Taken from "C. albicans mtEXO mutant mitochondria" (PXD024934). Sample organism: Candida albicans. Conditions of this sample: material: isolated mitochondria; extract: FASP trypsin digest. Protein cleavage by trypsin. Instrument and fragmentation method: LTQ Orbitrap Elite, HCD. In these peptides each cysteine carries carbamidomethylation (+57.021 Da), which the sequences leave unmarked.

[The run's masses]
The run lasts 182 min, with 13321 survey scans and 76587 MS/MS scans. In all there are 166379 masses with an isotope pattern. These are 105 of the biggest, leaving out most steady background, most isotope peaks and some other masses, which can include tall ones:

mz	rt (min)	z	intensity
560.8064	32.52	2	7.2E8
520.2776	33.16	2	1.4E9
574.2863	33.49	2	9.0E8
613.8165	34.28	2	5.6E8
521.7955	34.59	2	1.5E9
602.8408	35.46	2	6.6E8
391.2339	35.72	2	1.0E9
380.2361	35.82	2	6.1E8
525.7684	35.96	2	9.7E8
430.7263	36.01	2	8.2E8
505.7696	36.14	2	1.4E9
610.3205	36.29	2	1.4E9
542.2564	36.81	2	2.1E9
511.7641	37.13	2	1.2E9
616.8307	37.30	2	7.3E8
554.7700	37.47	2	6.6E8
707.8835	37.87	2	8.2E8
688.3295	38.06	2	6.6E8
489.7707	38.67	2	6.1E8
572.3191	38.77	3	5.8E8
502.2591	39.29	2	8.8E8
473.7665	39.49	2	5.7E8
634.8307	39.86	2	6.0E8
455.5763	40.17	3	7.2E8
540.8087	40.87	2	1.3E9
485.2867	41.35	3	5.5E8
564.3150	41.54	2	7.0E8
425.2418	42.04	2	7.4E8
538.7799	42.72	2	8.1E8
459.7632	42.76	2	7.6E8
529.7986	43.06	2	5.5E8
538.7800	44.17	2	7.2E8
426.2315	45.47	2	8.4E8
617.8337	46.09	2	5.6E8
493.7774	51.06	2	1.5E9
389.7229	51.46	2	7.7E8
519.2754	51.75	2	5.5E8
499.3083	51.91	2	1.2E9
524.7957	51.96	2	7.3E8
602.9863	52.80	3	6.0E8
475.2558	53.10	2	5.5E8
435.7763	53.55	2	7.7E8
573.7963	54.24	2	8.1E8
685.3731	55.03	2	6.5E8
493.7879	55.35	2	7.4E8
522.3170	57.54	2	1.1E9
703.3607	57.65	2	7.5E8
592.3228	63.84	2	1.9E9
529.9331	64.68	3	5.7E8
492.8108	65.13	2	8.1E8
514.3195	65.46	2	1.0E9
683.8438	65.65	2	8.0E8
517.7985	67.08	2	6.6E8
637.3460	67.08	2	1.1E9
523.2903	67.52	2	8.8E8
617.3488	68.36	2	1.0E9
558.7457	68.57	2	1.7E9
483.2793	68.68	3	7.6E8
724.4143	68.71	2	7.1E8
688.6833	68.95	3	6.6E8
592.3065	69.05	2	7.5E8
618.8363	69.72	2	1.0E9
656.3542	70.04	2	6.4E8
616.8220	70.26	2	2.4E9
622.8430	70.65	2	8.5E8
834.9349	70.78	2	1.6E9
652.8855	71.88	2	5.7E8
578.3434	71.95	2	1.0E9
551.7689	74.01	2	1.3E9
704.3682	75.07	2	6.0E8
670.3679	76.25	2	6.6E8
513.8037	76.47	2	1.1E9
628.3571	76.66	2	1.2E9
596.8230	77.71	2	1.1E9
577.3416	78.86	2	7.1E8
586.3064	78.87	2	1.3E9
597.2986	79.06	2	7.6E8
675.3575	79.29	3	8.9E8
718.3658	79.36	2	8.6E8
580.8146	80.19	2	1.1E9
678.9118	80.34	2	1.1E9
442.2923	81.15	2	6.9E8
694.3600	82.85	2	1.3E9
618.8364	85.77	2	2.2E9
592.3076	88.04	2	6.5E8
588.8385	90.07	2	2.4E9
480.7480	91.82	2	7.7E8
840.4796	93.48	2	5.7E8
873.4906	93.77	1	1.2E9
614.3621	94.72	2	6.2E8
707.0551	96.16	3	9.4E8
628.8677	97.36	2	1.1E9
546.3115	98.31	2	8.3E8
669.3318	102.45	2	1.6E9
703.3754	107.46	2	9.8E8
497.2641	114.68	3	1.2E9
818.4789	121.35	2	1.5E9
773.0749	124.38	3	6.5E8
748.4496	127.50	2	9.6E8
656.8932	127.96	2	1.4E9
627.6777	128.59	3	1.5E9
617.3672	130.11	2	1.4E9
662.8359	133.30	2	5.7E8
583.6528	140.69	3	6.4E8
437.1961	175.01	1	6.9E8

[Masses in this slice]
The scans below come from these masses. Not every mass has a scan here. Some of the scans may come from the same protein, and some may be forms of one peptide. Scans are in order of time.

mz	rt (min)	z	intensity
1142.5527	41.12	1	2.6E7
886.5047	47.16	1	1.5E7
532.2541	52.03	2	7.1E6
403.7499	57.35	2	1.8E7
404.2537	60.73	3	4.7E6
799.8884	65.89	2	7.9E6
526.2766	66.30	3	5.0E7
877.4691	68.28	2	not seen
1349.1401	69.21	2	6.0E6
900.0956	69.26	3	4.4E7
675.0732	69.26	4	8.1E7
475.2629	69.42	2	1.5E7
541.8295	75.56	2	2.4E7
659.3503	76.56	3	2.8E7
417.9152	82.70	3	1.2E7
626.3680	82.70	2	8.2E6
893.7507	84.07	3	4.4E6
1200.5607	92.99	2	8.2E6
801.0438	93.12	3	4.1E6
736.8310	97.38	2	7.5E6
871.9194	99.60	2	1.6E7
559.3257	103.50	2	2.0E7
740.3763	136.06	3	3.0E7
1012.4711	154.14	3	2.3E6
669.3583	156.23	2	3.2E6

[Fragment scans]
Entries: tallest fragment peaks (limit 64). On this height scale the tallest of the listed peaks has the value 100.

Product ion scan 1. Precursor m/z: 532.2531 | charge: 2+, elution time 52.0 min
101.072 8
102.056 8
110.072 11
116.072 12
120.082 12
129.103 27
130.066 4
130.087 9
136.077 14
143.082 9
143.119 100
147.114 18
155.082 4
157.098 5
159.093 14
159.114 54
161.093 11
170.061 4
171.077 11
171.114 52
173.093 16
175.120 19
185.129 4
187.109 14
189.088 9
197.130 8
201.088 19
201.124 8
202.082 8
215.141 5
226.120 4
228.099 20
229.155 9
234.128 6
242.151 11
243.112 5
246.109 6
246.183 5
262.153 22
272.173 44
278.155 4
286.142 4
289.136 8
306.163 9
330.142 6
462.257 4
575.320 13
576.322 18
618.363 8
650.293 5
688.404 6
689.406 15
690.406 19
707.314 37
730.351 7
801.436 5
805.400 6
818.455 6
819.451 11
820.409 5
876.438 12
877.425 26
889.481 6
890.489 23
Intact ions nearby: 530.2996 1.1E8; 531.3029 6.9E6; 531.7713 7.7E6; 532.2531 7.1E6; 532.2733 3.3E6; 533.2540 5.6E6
Ion assignments: 272.173 y(2), 877.425 y(9), 175.120 y(1), 159.093 Imm-W, 120.082 Imm-F, 306.163 a(2), 730.351 y(8)
Ranking:
- WFASGAGDPR [0.90]
Source protein: Acyl-CoA dehydrogenase (CAALFM_CR08920WA, A0A1D8PTU4)

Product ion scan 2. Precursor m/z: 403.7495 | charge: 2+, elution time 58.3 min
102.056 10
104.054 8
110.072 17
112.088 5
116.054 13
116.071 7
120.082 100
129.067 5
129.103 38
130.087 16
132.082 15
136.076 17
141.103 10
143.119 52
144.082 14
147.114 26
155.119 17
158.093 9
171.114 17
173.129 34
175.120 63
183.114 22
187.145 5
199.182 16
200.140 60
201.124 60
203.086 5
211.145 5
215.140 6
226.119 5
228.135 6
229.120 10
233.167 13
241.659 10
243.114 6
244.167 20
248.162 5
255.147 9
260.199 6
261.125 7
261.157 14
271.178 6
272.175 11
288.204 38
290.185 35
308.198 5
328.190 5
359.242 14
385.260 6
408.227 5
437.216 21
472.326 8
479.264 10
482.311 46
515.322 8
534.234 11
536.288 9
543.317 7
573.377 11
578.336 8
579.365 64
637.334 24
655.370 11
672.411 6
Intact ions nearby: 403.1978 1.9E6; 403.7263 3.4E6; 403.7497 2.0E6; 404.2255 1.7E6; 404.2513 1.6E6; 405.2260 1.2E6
Ion assignments: 579.365 y(5), 175.120 y(1), 200.140 a(2), 482.311 y(4), 290.185 y(5)(2+), 272.175 y(2), 241.659 y(4)(2+), 158.093 y(1)-NH3, 255.147 y(2)-NH3, 228.135 b(2), 385.260 y(3), 308.198 internal LPP, 112.088 Imm-R-NH3
Ranking:
- NLPPLPR [0.95]
Source protein: Small ribosomal subunit protein mS37 (CAALFM_C503290CA, A0A1D8PNP0)

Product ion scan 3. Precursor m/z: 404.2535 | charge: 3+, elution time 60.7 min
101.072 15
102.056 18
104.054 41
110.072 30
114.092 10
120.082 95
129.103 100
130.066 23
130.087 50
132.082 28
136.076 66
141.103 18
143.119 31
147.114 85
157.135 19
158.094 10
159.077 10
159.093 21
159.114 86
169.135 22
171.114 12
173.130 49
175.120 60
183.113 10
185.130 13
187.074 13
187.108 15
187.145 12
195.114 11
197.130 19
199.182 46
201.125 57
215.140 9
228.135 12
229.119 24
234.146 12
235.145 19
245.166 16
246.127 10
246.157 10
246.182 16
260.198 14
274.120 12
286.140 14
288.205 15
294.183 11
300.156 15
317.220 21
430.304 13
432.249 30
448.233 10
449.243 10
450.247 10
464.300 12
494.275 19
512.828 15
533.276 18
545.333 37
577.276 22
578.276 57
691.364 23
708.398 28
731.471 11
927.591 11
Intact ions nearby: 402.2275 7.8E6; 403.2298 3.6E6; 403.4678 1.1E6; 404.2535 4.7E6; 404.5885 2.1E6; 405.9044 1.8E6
Ion assignments: 129.103 y(1)-H2O, 159.114 a(2), 147.114 y(1), 130.087 y(1)-NH3, 102.056 Imm-E, 512.828 y(9)(2+), 187.108 b(2), 464.300 y(8)(2+), 927.591 y(8), 731.471 y(6)
Ranking:
- SVPPVIETLKK [0.90]
Source protein: Acyl-CoA dehydrogenase (CAALFM_CR08920WA, A0A1D8PTU4)

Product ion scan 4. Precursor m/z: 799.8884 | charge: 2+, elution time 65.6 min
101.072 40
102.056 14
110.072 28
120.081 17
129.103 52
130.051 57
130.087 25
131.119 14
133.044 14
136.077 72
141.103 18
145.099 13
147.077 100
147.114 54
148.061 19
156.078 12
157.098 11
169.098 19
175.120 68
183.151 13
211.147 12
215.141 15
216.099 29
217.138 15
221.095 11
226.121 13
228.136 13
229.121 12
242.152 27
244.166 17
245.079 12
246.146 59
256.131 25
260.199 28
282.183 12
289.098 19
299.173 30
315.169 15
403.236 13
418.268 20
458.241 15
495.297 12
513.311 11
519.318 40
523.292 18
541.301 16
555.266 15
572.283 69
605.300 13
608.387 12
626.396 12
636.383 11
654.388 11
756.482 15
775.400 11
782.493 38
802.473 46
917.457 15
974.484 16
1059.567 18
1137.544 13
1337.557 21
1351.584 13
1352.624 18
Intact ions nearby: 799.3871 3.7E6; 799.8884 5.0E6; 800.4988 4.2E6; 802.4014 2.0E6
Ion assignments: none made
Ranking: no peptide assigned

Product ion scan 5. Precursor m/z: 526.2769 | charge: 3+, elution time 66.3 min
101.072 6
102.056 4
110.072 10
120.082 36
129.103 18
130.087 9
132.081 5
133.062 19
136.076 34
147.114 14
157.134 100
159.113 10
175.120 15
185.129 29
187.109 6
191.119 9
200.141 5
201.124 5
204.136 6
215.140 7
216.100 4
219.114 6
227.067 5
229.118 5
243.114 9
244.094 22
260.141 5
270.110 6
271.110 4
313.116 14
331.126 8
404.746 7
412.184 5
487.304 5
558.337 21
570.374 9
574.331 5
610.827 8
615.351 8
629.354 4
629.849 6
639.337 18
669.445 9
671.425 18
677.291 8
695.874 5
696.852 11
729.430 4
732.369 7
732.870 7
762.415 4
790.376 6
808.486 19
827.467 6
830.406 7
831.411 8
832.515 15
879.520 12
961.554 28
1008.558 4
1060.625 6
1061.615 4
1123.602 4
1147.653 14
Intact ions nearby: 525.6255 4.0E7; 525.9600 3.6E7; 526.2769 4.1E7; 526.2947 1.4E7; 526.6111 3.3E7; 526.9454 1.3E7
Ion assignments: 157.134 a(2), 185.129 b(2), 244.094 internal ADG, 558.337 y(5), 808.486 y(7), 639.337 y(12)(2+), 671.425 y(6), 175.120 y(1), 879.520 y(8), 696.852 y(13)(2+), 110.072 Imm-H, 610.827 y(11)(2+), 732.870 y(14)(2+) isotope, 732.369 y(14)(2+), 404.746 y(7)(2+), 101.072 Imm-Q, 270.110 internal DGP, 487.304 y(4), 1008.558 y(9), 1123.602 y(10), 102.056 Imm-E
Ranking:
- IADGPDEAHLAQLAR [0.99]
Source protein: Acyl-CoA dehydrogenase (CAALFM_CR08920WA, A0A1D8PTU4)
Another precursor seems to contribute: AIDQSVEYVRPLGK (3+), giving 147.114 y(1), 204.136 y(2), 570.374 y(5), 669.445 y(6), 832.515 y(7), 961.554 y(8), 1060.625 y(9), 1147.653 y(10)

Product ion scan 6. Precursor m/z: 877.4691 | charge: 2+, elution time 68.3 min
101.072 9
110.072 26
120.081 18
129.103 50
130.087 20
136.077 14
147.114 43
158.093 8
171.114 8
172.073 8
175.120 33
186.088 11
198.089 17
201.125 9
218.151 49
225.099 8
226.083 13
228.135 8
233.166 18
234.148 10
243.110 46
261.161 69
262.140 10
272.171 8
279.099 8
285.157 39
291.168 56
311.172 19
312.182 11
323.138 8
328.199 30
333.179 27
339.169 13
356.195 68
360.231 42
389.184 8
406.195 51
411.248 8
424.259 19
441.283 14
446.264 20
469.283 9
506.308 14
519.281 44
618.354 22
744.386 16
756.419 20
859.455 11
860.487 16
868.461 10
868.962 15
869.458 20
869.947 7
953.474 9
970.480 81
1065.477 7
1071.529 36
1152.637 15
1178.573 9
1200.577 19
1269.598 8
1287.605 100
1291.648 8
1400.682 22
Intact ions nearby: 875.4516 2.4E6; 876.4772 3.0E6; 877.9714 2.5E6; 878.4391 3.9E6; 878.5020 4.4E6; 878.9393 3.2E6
Ion assignments: 129.103 y(1)-H2O, 218.151 y(2), 243.110 b(2), 147.114 y(1), 333.179 y(3), 110.072 Imm-H, 130.087 y(1)-NH3, 756.419 y(13)(2+), 869.458 prec-NH3(2+) isotope, 446.264 y(4), 868.962 prec-NH3(2+), 136.077 Imm-Y, 226.083 b(2)-NH3, 868.461 prec-H2O(2+), 1178.573 b(10)-NH3, 201.125 y(2)-NH3, 101.072 a(1), 225.099 b(2)-H2O, 389.184 internal PYQ, 1291.648 b(11)-NH3, 323.138 b(3)-NH3, 1065.477 b(9)-NH3
Ranking:
- QNPYQNHTVLIIDAK [0.90]
Source protein: Acyl-CoA dehydrogenase (CAALFM_CR08920WA, A0A1D8PTU4)
Another precursor seems to contribute: IGNAISETPEGFEVHR (2+), giving 171.114 b(2), 175.120 y(1), 285.157 b(3), 312.182 y(2), 356.195 b(4), 411.248 y(3), 469.283 b(5), 744.386 y(6), 970.480 y(8), 1071.529 y(9), 1200.577 y(10), 1287.605 y(11), 1400.682 y(12)

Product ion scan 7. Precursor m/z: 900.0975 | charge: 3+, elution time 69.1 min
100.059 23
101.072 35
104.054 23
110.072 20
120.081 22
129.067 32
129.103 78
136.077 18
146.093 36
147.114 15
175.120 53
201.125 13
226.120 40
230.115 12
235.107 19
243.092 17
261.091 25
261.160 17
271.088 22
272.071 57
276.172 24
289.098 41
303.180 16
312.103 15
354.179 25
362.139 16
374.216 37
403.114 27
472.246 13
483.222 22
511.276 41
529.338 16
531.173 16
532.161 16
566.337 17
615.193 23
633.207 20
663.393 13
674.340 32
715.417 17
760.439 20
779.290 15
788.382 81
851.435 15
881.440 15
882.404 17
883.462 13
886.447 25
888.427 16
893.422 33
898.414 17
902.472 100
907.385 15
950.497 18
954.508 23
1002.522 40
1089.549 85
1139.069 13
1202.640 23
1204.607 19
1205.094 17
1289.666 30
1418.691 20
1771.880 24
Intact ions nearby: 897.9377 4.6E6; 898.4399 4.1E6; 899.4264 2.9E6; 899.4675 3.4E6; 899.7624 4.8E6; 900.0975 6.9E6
Ion assignments: 1089.549 y(9), 788.382 y(6), 272.071 b(2)-NH3, 175.120 y(1), 511.276 y(4), 289.098 b(2), 226.120 internal PQ, 1002.522 y(8), 374.216 y(3), 101.072 a(1), 893.422 prec-H2O(3+), 674.340 y(5), 1289.666 y(11), 403.114 b(3)-NH3, 261.091 internal ME, 886.447 y(15)(2+), 354.179 internal PQQ, 1771.880 y(15), 276.172 internal FK, 104.054 Imm-M, 1202.640 y(10), 120.081 Imm-F, 483.222 internal PQQE, 271.088 b(2)-H2O, 633.207 b(5)-NH3, 1418.691 y(12), 110.072 Imm-H, 1204.607 y(20)(2+), 950.497 y(16)(2+), 136.077 Imm-Y, 898.414 b(15)(2+), 531.173 b(4)-H2O, 532.161 b(4)-NH3, 362.139 internal MET, 303.180 y(2), 779.290 b(6)-H2O, 907.385 b(7)-H2O, 1139.069 y(19)(2+), 201.125 internal SL
Ranking:
- QCMETFKPQQESLSTINYHAQR via the M+2 peak [0.99]
Source protein: Small ribosomal subunit protein mS37 (CAALFM_C503290CA, A0A1D8PNP0)

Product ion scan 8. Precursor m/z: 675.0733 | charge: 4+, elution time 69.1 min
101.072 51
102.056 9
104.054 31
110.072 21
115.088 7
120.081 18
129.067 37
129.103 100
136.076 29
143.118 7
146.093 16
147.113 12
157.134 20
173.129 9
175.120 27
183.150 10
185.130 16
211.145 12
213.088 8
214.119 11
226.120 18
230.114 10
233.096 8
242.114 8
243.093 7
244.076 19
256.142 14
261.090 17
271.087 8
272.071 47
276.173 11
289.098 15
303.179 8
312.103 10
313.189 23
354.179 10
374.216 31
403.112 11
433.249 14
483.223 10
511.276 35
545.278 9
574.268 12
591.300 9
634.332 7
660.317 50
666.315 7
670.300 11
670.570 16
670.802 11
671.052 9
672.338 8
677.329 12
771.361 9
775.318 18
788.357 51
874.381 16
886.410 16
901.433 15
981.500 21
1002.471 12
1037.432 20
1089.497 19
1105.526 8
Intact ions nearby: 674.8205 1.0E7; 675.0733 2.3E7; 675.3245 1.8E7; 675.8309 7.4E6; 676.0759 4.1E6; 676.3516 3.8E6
Ion assignments: 101.072 a(1), 272.071 b(2)-NH3, 511.276 y(4), 104.054 Imm-M, 374.216 y(3), 136.076 Imm-Y, 175.120 y(1), 110.072 Imm-H, 120.081 Imm-F, 670.570 prec-NH3(4+), 289.098 b(2), 256.142 y(4)(2+), 403.112 b(3)-NH3, 354.179 internal PQQ, 483.223 internal PQQE, 591.300 y(15)(3+), 545.278 y(9)(2+), 771.361 y(6)-NH3, 102.056 Imm-E, 303.179 y(2), 271.087 b(2)-H2O
Ranking:
- QCMETFKPQQESLSTINYHAQR via the M+1 peak [0.90]
Source protein: Small ribosomal subunit protein mS37 (CAALFM_C503290CA, A0A1D8PNP0)

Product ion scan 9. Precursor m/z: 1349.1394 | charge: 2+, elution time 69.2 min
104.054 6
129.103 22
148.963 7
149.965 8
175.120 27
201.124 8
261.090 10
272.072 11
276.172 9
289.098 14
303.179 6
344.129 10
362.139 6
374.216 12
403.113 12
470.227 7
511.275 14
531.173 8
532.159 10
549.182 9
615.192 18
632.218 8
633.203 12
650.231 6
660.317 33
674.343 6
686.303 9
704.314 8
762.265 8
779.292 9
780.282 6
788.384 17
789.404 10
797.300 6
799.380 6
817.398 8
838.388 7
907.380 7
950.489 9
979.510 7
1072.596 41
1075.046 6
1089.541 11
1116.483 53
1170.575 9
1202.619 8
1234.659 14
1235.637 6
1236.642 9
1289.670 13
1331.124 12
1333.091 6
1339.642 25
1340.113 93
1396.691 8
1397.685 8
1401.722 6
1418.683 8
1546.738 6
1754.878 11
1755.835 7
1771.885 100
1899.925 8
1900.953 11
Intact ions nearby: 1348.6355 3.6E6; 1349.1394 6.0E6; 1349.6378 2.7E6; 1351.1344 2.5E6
Ion assignments: 1771.885 y(15), 1340.113 prec-NH3(2+), 175.120 y(1), 1339.642 prec-H2O(2+), 788.384 y(6), 289.098 b(2), 511.275 y(4), 1289.670 y(11), 403.113 b(3)-NH3, 374.216 y(3), 633.203 b(5)-NH3, 1089.541 y(9), 1754.878 y(15)-NH3, 272.072 b(2)-NH3, 261.090 internal ME, 344.129 internal MET-H2O, 532.159 b(4)-NH3, 549.182 b(4), 950.489 y(16)(2+), 779.292 b(6)-H2O, 276.172 internal FK, 531.173 b(4)-H2O, 201.124 internal SL, 704.314 b(11)(2+), 1202.619 y(10), 632.218 b(5)-H2O, 907.380 b(7)-H2O, 650.231 b(5), 362.139 internal MET, 303.179 y(2), 674.343 y(5), 104.054 Imm-M, 797.300 b(6), 780.282 b(6)-NH3
Ranking:
- QCMETFKPQQESLSTINYHAQR via the M+1 peak [0.99]
Source protein: Small ribosomal subunit protein mS37 (CAALFM_C503290CA, A0A1D8PNP0)

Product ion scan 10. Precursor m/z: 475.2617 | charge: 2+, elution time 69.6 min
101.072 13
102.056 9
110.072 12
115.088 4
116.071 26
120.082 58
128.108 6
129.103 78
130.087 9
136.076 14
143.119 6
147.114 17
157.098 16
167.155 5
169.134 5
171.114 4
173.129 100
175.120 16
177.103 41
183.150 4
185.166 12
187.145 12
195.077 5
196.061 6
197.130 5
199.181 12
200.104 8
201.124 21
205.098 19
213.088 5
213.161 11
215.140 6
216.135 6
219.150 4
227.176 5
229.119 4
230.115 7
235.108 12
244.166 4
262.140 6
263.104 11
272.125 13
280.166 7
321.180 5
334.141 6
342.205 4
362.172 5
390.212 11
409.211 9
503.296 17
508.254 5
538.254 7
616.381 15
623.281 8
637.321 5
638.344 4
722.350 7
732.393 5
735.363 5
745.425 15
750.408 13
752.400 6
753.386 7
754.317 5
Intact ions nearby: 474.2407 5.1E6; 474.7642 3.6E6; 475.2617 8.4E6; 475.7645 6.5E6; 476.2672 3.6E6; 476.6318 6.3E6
Ion assignments: 120.082 Imm-F, 177.103 a(2), 205.098 b(2), 503.296 y(4), 175.120 y(1), 745.425 y(6), 616.381 y(5), 101.072 Imm-Q, 390.212 y(3), 102.056 Imm-E, 334.141 b(3)
Ranking:
- GFELIQSR [0.98]
Source protein: Acyl-CoA dehydrogenase (CAALFM_CR08920WA, A0A1D8PTU4)

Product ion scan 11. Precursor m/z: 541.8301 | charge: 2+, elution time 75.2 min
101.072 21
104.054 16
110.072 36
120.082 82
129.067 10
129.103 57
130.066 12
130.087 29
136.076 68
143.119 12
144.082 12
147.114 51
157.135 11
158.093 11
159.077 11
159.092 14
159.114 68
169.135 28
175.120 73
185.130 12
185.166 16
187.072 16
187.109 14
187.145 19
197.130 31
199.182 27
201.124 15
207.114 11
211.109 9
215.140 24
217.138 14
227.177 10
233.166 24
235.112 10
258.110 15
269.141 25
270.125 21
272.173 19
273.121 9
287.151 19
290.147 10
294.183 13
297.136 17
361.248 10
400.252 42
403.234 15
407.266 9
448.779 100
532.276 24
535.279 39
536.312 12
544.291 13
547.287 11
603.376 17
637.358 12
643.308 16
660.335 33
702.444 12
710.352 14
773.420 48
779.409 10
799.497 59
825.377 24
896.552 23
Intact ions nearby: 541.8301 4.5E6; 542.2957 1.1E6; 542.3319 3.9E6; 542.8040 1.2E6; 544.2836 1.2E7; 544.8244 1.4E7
Relative to scan 3, this peptide measures about 128.09 Da lighter. Recurring here: that scan's b(2) and y(1). Moved by the same mass, divided by the ion's charge: scan 3's y(6) to 603.376 (y(5) here), y(8) to 799.497 (y(7) here), y(8)(2+) to 400.252 (y(7)(2+) here), y(9)(2+) to 448.779 (y(8)(2+) here).
Ion assignments: 448.779 y(8)(2+), 159.114 a(2), 799.497 y(7), 129.103 y(1)-H2O, 147.114 y(1), 400.252 y(7)(2+), 130.087 y(1)-NH3, 896.552 y(8), 603.376 y(5), 187.109 b(2), 294.183 internal VPP, 702.444 y(6), 637.358 internal PPVIET, 536.312 internal PPVIE, 361.248 y(3), 407.266 internal PPVI
Ranking:
- SVPPVIETLK [0.99]
Source protein: Acyl-CoA dehydrogenase (CAALFM_CR08920WA, A0A1D8PTU4)

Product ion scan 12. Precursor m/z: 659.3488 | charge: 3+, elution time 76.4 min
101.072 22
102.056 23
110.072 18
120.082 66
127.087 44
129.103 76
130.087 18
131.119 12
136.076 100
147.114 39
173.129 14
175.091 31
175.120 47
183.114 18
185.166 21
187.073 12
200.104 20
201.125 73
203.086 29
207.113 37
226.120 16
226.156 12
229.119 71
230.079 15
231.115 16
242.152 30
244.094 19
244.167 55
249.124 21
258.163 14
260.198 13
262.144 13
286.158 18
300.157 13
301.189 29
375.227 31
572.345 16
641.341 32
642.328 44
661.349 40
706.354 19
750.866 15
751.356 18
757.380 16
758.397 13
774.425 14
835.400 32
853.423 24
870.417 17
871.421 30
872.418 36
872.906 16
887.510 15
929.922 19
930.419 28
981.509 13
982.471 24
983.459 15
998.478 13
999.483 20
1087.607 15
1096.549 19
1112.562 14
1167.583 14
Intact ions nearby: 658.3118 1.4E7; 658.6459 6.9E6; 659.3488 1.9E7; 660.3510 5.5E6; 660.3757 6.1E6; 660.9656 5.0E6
Ion assignments: 136.076 Imm-Y, 129.103 y(1)-H2O, 147.114 y(1), 102.056 Imm-E, 101.072 Imm-Q, 200.104 b(2), 130.087 y(1)-NH3, 983.459 b(9)
Ranking:
- AQIDQNANQRVVEYLSK [0.30]
Source protein: Peptidase M20 dimerisation domain-containing protein (CAALFM_C401830CA, A0A1D8PLD9), if the peptide is right
Another precursor seems to contribute: IDNEGEFADKFNYQGPK (3+), giving 229.119 b(2), 244.167 y(2), 301.189 y(3), 706.354 y(6), 853.423 y(7), 981.509 y(8), 1096.549 y(9), 1167.583 y(10)

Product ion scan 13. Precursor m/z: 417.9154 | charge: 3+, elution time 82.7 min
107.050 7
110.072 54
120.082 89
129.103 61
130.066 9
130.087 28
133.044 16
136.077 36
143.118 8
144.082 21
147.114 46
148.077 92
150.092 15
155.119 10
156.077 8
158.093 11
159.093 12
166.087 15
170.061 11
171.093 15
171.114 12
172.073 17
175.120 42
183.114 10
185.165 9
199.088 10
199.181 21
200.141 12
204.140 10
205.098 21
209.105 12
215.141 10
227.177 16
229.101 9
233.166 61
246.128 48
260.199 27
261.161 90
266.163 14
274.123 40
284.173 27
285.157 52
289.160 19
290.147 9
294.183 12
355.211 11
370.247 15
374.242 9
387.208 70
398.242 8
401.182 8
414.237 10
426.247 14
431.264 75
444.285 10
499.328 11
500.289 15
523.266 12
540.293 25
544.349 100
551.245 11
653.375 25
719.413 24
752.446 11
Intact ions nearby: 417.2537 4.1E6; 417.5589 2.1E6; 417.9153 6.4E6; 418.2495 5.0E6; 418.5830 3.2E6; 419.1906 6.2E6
Ion assignments: 387.208 b(3), 129.103 y(1)-H2O, 110.072 Imm-H, 246.128 a(2), 147.114 y(1), 274.123 b(2), 130.087 y(1)-NH3, 284.173 y(2), 540.293 y(5), 653.375 y(6), 133.044 a(1), 500.289 b(4), 266.163 y(2)-H2O, 426.247 y(4), 523.266 y(5)-NH3, 752.446 y(7), 355.211 y(3), 398.242 internal VLNA
Ranking:
- CLLLVLNAAHK [0.99]
Source protein: Acyl-CoA dehydrogenase (CAALFM_CR08920WA, A0A1D8PTU4)

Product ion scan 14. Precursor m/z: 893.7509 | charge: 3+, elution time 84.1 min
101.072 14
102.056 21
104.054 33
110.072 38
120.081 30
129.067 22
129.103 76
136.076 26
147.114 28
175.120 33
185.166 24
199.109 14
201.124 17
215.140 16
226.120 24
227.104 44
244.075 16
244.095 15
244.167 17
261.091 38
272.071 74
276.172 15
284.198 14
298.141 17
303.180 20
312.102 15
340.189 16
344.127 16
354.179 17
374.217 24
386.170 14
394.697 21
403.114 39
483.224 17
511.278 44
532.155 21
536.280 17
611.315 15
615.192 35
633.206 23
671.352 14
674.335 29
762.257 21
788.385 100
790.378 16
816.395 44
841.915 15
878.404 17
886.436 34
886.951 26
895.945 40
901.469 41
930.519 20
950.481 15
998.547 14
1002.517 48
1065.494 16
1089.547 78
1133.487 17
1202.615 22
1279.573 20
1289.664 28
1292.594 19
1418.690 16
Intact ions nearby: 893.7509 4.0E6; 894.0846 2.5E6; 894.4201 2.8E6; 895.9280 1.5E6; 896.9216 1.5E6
Ion assignments: 788.385 y(6), 1089.547 y(9), 272.071 b(2), 1002.517 y(8), 511.278 y(4), 901.469 y(7), 403.114 b(3), 261.091 internal ME, 110.072 Imm-H, 615.192 b(5)-H2O, 886.436 y(15)(2+), 104.054 Imm-M, 175.120 y(1), 120.081 Imm-F, 674.335 y(5), 1289.664 y(11), 136.076 Imm-Y, 226.120 internal PQ, 374.217 y(3), 633.206 b(5), 1202.615 y(10), 102.056 Imm-E, 394.697 y(6)(2+), 762.257 b(6)-H2O, 532.155 b(4), 303.180 y(2), 536.280 y(9)-H2O(2+), 354.179 internal PQQ, 201.124 internal SL, 483.224 internal PQQE, 1133.487 b(9), 215.140 internal TI, 1418.690 y(12), 244.075 a(2), 950.481 y(16)(2+), 276.172 internal FK, 386.170 internal QQE, 101.072 Imm-Q
Ranking:
- [Gln->pyro-Glu]-QCMETFKPQQESLSTINYHAQR [0.99]
Source protein: Small ribosomal subunit protein mS37 (CAALFM_C503290CA, A0A1D8PNP0)

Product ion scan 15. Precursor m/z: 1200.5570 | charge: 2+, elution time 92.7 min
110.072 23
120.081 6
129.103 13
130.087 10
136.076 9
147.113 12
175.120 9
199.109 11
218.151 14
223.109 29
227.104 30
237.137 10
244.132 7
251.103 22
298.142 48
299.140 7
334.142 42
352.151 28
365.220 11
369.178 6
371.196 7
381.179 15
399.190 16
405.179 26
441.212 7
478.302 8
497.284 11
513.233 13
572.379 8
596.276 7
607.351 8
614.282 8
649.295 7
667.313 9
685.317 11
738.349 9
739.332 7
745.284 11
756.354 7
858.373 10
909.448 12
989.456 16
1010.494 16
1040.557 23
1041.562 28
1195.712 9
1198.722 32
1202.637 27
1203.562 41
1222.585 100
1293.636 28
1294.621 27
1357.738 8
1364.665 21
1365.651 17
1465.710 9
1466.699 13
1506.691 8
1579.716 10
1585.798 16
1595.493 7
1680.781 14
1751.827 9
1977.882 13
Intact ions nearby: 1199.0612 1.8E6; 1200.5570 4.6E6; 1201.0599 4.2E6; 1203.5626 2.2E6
Ion assignments: 1222.585 y(11), 298.142 internal APE, 334.142 b(3)-H2O, 227.104 internal PE, 223.109 a(2), 352.151 b(3), 1293.636 y(12), 405.179 b(4)-H2O, 251.103 b(2), 1364.665 y(13), 1010.494 y(9), 989.456 y(19)(2+), 399.190 internal TAPE, 218.151 y(2), 1680.781 y(16), 513.233 internal PEATN, 129.103 y(1)-H2O, 909.448 y(8), 147.113 y(1), 199.109 internal PE-CO, 365.220 y(3), 1579.716 y(15), 130.087 y(1)-NH3, 1465.710 y(14), 136.076 Imm-Y, 1751.827 y(17), 478.302 y(4), 607.351 y(5), 614.282 internal PEATNT, 649.295 b(6), 244.132 internal TAA, 369.178 internal APEA, 120.081 Imm-F
Ranking:
- SYTAPEATNTAAPDTGNMELFAK [0.99]
Source protein: Acyl-CoA dehydrogenase (CAALFM_CR08920WA, A0A1D8PTU4)

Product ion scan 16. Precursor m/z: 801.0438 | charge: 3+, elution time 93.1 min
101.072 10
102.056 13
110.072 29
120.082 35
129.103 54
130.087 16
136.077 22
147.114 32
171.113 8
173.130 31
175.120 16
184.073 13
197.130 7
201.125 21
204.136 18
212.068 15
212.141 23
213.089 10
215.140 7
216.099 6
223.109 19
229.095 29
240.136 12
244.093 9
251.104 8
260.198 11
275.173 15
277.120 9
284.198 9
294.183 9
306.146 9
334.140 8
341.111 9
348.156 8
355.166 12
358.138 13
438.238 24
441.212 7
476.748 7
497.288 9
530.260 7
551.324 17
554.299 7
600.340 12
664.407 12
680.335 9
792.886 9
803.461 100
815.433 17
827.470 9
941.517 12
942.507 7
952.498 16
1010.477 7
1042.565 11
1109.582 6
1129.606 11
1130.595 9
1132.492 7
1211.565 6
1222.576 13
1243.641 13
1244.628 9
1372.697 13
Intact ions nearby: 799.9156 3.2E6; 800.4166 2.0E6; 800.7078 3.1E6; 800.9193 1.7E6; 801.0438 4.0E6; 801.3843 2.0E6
Ion assignments: 129.103 y(1)-H2O, 120.082 Imm-F, 147.114 y(1), 136.077 Imm-Y, 201.125 y(2)-NH3, 223.109 a(2), 130.087 y(1)-NH3, 1222.576 y(11), 102.056 Imm-E, 251.104 b(2), 334.140 b(3)-H2O
Ranking:
- SYTAPEATNTAAPDTGNMELFAK via the M+1 peak [0.60]
Source protein: Acyl-CoA dehydrogenase (CAALFM_CR08920WA, A0A1D8PTU4), if the peptide is right

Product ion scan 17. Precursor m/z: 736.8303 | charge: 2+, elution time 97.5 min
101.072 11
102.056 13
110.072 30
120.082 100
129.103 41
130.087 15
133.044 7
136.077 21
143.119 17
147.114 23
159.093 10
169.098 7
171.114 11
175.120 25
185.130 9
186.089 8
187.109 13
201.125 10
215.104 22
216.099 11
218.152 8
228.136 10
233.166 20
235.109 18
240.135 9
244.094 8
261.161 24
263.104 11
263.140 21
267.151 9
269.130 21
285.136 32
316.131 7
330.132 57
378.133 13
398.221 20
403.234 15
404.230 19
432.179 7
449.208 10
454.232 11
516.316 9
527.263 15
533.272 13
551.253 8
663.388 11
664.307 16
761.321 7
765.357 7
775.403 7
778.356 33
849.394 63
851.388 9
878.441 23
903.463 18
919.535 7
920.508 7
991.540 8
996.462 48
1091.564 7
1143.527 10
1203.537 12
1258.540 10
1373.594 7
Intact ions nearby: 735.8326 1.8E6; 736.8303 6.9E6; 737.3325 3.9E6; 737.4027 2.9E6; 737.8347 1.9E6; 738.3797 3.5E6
Ion assignments: 120.082 Imm-F, 849.394 y(7), 330.132 b(3), 996.462 y(8), 778.356 y(6), 175.120 y(1), 215.104 b(2), 404.230 y(3), 235.109 internal DF-CO, 664.307 y(5), 533.272 y(4), 102.056 Imm-E, 378.133 internal DDF, 187.109 a(2), 263.104 internal DF, 101.072 Imm-Q, 1143.527 y(9), 186.089 internal AN, 1373.594 y(11), 761.321 y(6)-NH3
Ranking:
- VDDFFANMETQR [0.99]
Source protein: Acyl-CoA dehydrogenase (CAALFM_CR08920WA, A0A1D8PTU4)

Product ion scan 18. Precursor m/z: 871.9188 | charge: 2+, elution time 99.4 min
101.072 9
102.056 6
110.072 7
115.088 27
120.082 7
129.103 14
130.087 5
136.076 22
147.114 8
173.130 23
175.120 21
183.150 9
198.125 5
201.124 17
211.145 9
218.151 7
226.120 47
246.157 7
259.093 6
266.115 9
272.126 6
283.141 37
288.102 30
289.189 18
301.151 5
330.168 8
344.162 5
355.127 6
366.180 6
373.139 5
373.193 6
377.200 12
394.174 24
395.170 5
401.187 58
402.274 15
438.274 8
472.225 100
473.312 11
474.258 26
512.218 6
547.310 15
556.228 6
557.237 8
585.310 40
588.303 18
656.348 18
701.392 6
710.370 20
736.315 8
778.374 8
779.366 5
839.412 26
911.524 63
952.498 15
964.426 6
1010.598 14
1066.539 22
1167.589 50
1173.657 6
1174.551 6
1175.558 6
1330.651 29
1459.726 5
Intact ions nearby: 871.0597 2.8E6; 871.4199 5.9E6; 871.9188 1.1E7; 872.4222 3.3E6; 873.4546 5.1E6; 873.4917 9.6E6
Ion assignments: 1167.589 y(10), 283.141 internal GPQ, 1330.651 y(11), 839.412 y(7), 394.174 b(4)-H2O, 136.076 Imm-Y, 1066.539 y(9), 175.120 y(1), 710.370 y(6), 547.310 y(5), 952.498 y(8), 377.200 y(3), 101.072 Imm-Q, 266.115 b(3)-H2O, 557.237 b(5)-H2O, 246.157 y(2), 373.193 internal GLMA, 102.056 a(1)
Ranking:
- EGPQYTNLEYGLMAR via the M+1 peak [0.99]
Source protein: Acyl-CoA dehydrogenase (CAALFM_CR08920WA, A0A1D8PTU4)

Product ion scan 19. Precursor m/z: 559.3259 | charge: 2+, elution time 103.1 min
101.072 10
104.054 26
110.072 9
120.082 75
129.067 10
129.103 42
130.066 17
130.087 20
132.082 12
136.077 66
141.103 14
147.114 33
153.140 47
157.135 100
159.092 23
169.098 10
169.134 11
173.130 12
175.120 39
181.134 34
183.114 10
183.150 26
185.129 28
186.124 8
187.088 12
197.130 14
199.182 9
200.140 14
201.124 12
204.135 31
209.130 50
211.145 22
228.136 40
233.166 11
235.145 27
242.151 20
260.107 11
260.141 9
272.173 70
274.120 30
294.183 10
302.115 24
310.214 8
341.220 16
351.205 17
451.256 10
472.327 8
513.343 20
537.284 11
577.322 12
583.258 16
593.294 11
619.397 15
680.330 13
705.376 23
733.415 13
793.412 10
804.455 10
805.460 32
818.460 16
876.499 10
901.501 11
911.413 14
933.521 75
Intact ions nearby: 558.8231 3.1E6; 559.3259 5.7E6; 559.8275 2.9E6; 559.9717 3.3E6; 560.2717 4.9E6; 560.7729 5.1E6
Ion assignments: 157.135 a(2), 120.082 Imm-F, 933.521 y(9), 175.120 y(1), 805.460 y(7), 185.129 b(2), 242.151 b(3), 619.397 y(5), 876.499 y(8), 472.327 y(4)
Ranking:
- AIGAGEFALLR [0.99]
Source protein: Acyl-CoA dehydrogenase (CAALFM_CR08920WA, A0A1D8PTU4)

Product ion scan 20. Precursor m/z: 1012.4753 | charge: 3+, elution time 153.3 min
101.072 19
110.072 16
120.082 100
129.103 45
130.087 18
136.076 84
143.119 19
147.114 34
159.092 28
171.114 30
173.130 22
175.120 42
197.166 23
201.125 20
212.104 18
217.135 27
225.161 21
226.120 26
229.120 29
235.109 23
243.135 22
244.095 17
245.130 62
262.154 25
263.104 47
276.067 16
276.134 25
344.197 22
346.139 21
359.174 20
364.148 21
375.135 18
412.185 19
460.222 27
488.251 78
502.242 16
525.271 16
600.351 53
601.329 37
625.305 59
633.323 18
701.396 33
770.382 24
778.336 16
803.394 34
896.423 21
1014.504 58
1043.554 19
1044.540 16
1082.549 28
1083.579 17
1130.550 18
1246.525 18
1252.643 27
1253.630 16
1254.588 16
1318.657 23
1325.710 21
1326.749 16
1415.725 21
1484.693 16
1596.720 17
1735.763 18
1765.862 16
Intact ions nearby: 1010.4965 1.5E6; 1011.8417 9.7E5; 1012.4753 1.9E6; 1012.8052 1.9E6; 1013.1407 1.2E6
Ion assignments: 120.082 Imm-F, 136.076 Imm-Y, 488.251 y(4), 263.104 b(2), 175.120 y(1), 601.329 y(5), 803.394 y(7), 235.109 a(2), 101.072 Imm-Q, 412.185 internal PADQ, 1044.540 y(9), 525.271 internal PADQI
Ranking:
- DFVNDYCLPADQIYFEQLSDIPSER via the M+1 peak [0.65]
Source protein: Acyl-CoA dehydrogenase (CAALFM_CR08920WA, A0A1D8PTU4), if the peptide is right

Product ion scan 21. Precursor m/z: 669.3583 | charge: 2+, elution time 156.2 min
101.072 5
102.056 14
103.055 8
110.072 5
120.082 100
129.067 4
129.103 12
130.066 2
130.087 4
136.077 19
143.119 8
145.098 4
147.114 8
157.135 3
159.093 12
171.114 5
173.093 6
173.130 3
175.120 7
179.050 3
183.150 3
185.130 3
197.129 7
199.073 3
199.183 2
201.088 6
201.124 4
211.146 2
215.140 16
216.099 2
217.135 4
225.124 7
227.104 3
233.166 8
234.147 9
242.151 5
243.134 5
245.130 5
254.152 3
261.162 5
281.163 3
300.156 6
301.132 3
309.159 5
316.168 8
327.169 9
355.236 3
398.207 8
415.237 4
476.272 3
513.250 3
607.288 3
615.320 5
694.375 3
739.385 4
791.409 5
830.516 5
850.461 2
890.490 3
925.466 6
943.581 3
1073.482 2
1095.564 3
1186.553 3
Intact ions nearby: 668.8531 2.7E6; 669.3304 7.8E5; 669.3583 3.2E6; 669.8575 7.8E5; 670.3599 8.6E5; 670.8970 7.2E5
Ion assignments: 120.082 Imm-F, 215.140 a(2), 102.056 a(1), 129.103 y(1)-H2O, 159.093 Imm-W, 234.147 y(2), 143.119 internal LG-CO, 233.166 internal FL-CO, 147.114 y(1), 225.124 b(2)-H2O, 300.156 b(3), 925.466 y(7), 261.162 internal FL, 171.114 internal LG, 243.134 b(2), 130.087 y(1)-NH3, 739.385 y(6), 201.124 internal LS, 173.130 internal LS-CO, 1095.564 y(9), 301.132 internal WN
Ranking:
- ELGLWNMFLSK [0.90]
Source protein: Acyl-CoA dehydrogenase (CAALFM_CR08920WA, A0A1D8PTU4)

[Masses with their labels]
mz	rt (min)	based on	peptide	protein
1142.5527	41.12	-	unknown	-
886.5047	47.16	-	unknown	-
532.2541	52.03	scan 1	WFASGAGDPR	Acyl-CoA dehydrogenase (A0A1D8PTU4)
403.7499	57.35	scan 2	NLPPLPR	Small ribosomal subunit protein mS37 (A0A1D8PNP0)
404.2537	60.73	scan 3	SVPPVIETLKK	Acyl-CoA dehydrogenase (A0A1D8PTU4)
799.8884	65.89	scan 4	unknown	-
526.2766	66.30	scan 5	IADGPDEAHLAQLAR	Acyl-CoA dehydrogenase (A0A1D8PTU4)
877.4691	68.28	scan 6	QNPYQNHTVLIIDAK	Acyl-CoA dehydrogenase (A0A1D8PTU4)
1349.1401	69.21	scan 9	QCMETFKPQQESLSTINYHAQR via the M+1 peak	Small ribosomal subunit protein mS37 (A0A1D8PNP0)
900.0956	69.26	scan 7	QCMETFKPQQESLSTINYHAQR via the M+2 peak	Small ribosomal subunit protein mS37 (A0A1D8PNP0)
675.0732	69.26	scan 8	QCMETFKPQQESLSTINYHAQR via the M+1 peak	Small ribosomal subunit protein mS37 (A0A1D8PNP0)
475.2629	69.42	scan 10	GFELIQSR	Acyl-CoA dehydrogenase (A0A1D8PTU4)
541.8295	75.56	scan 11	SVPPVIETLK	Acyl-CoA dehydrogenase (A0A1D8PTU4)
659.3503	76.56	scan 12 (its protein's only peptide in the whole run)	AQIDQNANQRVVEYLSK (only a guess)	Peptidase M20 dimerisation domain-containing protein (A0A1D8PLD9), if the peptide is right (rests on one peptide)
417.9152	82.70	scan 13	CLLLVLNAAHK	Acyl-CoA dehydrogenase (A0A1D8PTU4)
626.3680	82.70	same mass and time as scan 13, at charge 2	CLLLVLNAAHK	Acyl-CoA dehydrogenase (A0A1D8PTU4)
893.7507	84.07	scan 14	[Gln->pyro-Glu]-QCMETFKPQQESLSTINYHAQR	Small ribosomal subunit protein mS37 (A0A1D8PNP0)
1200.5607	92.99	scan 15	SYTAPEATNTAAPDTGNMELFAK	Acyl-CoA dehydrogenase (A0A1D8PTU4)
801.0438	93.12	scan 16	SYTAPEATNTAAPDTGNMELFAK via the M+1 peak (uncertain)	Acyl-CoA dehydrogenase (A0A1D8PTU4), if the peptide is right
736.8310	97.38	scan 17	VDDFFANMETQR	Acyl-CoA dehydrogenase (A0A1D8PTU4)
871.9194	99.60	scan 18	EGPQYTNLEYGLMAR via the M+1 peak	Acyl-CoA dehydrogenase (A0A1D8PTU4)
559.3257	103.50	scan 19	AIGAGEFALLR	Acyl-CoA dehydrogenase (A0A1D8PTU4)
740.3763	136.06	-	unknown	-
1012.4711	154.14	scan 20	DFVNDYCLPADQIYFEQLSDIPSER via the M+1 peak (uncertain)	Acyl-CoA dehydrogenase (A0A1D8PTU4), if the peptide is right
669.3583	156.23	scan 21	ELGLWNMFLSK	Acyl-CoA dehydrogenase (A0A1D8PTU4)

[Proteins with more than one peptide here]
- Scans 1, 3, 5, 6, 10, 11, 13, 15, 17, 18, 19 and 21: 12 peptides of Acyl-CoA dehydrogenase (CAALFM_CR08920WA, A0A1D8PTU4). These scans cover residues 55-65, 69-79, 83-97, 102-124, 181-190, 205-219, 271-278, 290-300, 335-345, 403-417 and 426-437 of its 440 residues. Scans 16 and 20 may belong here too.
- Scans 2, 7, 8, 9 and 14: 2 peptides of Small ribosomal subunit protein mS37 (CAALFM_C503290CA, A0A1D8PNP0). These scans cover residues 12-18 and 63-84 of its 95 residues.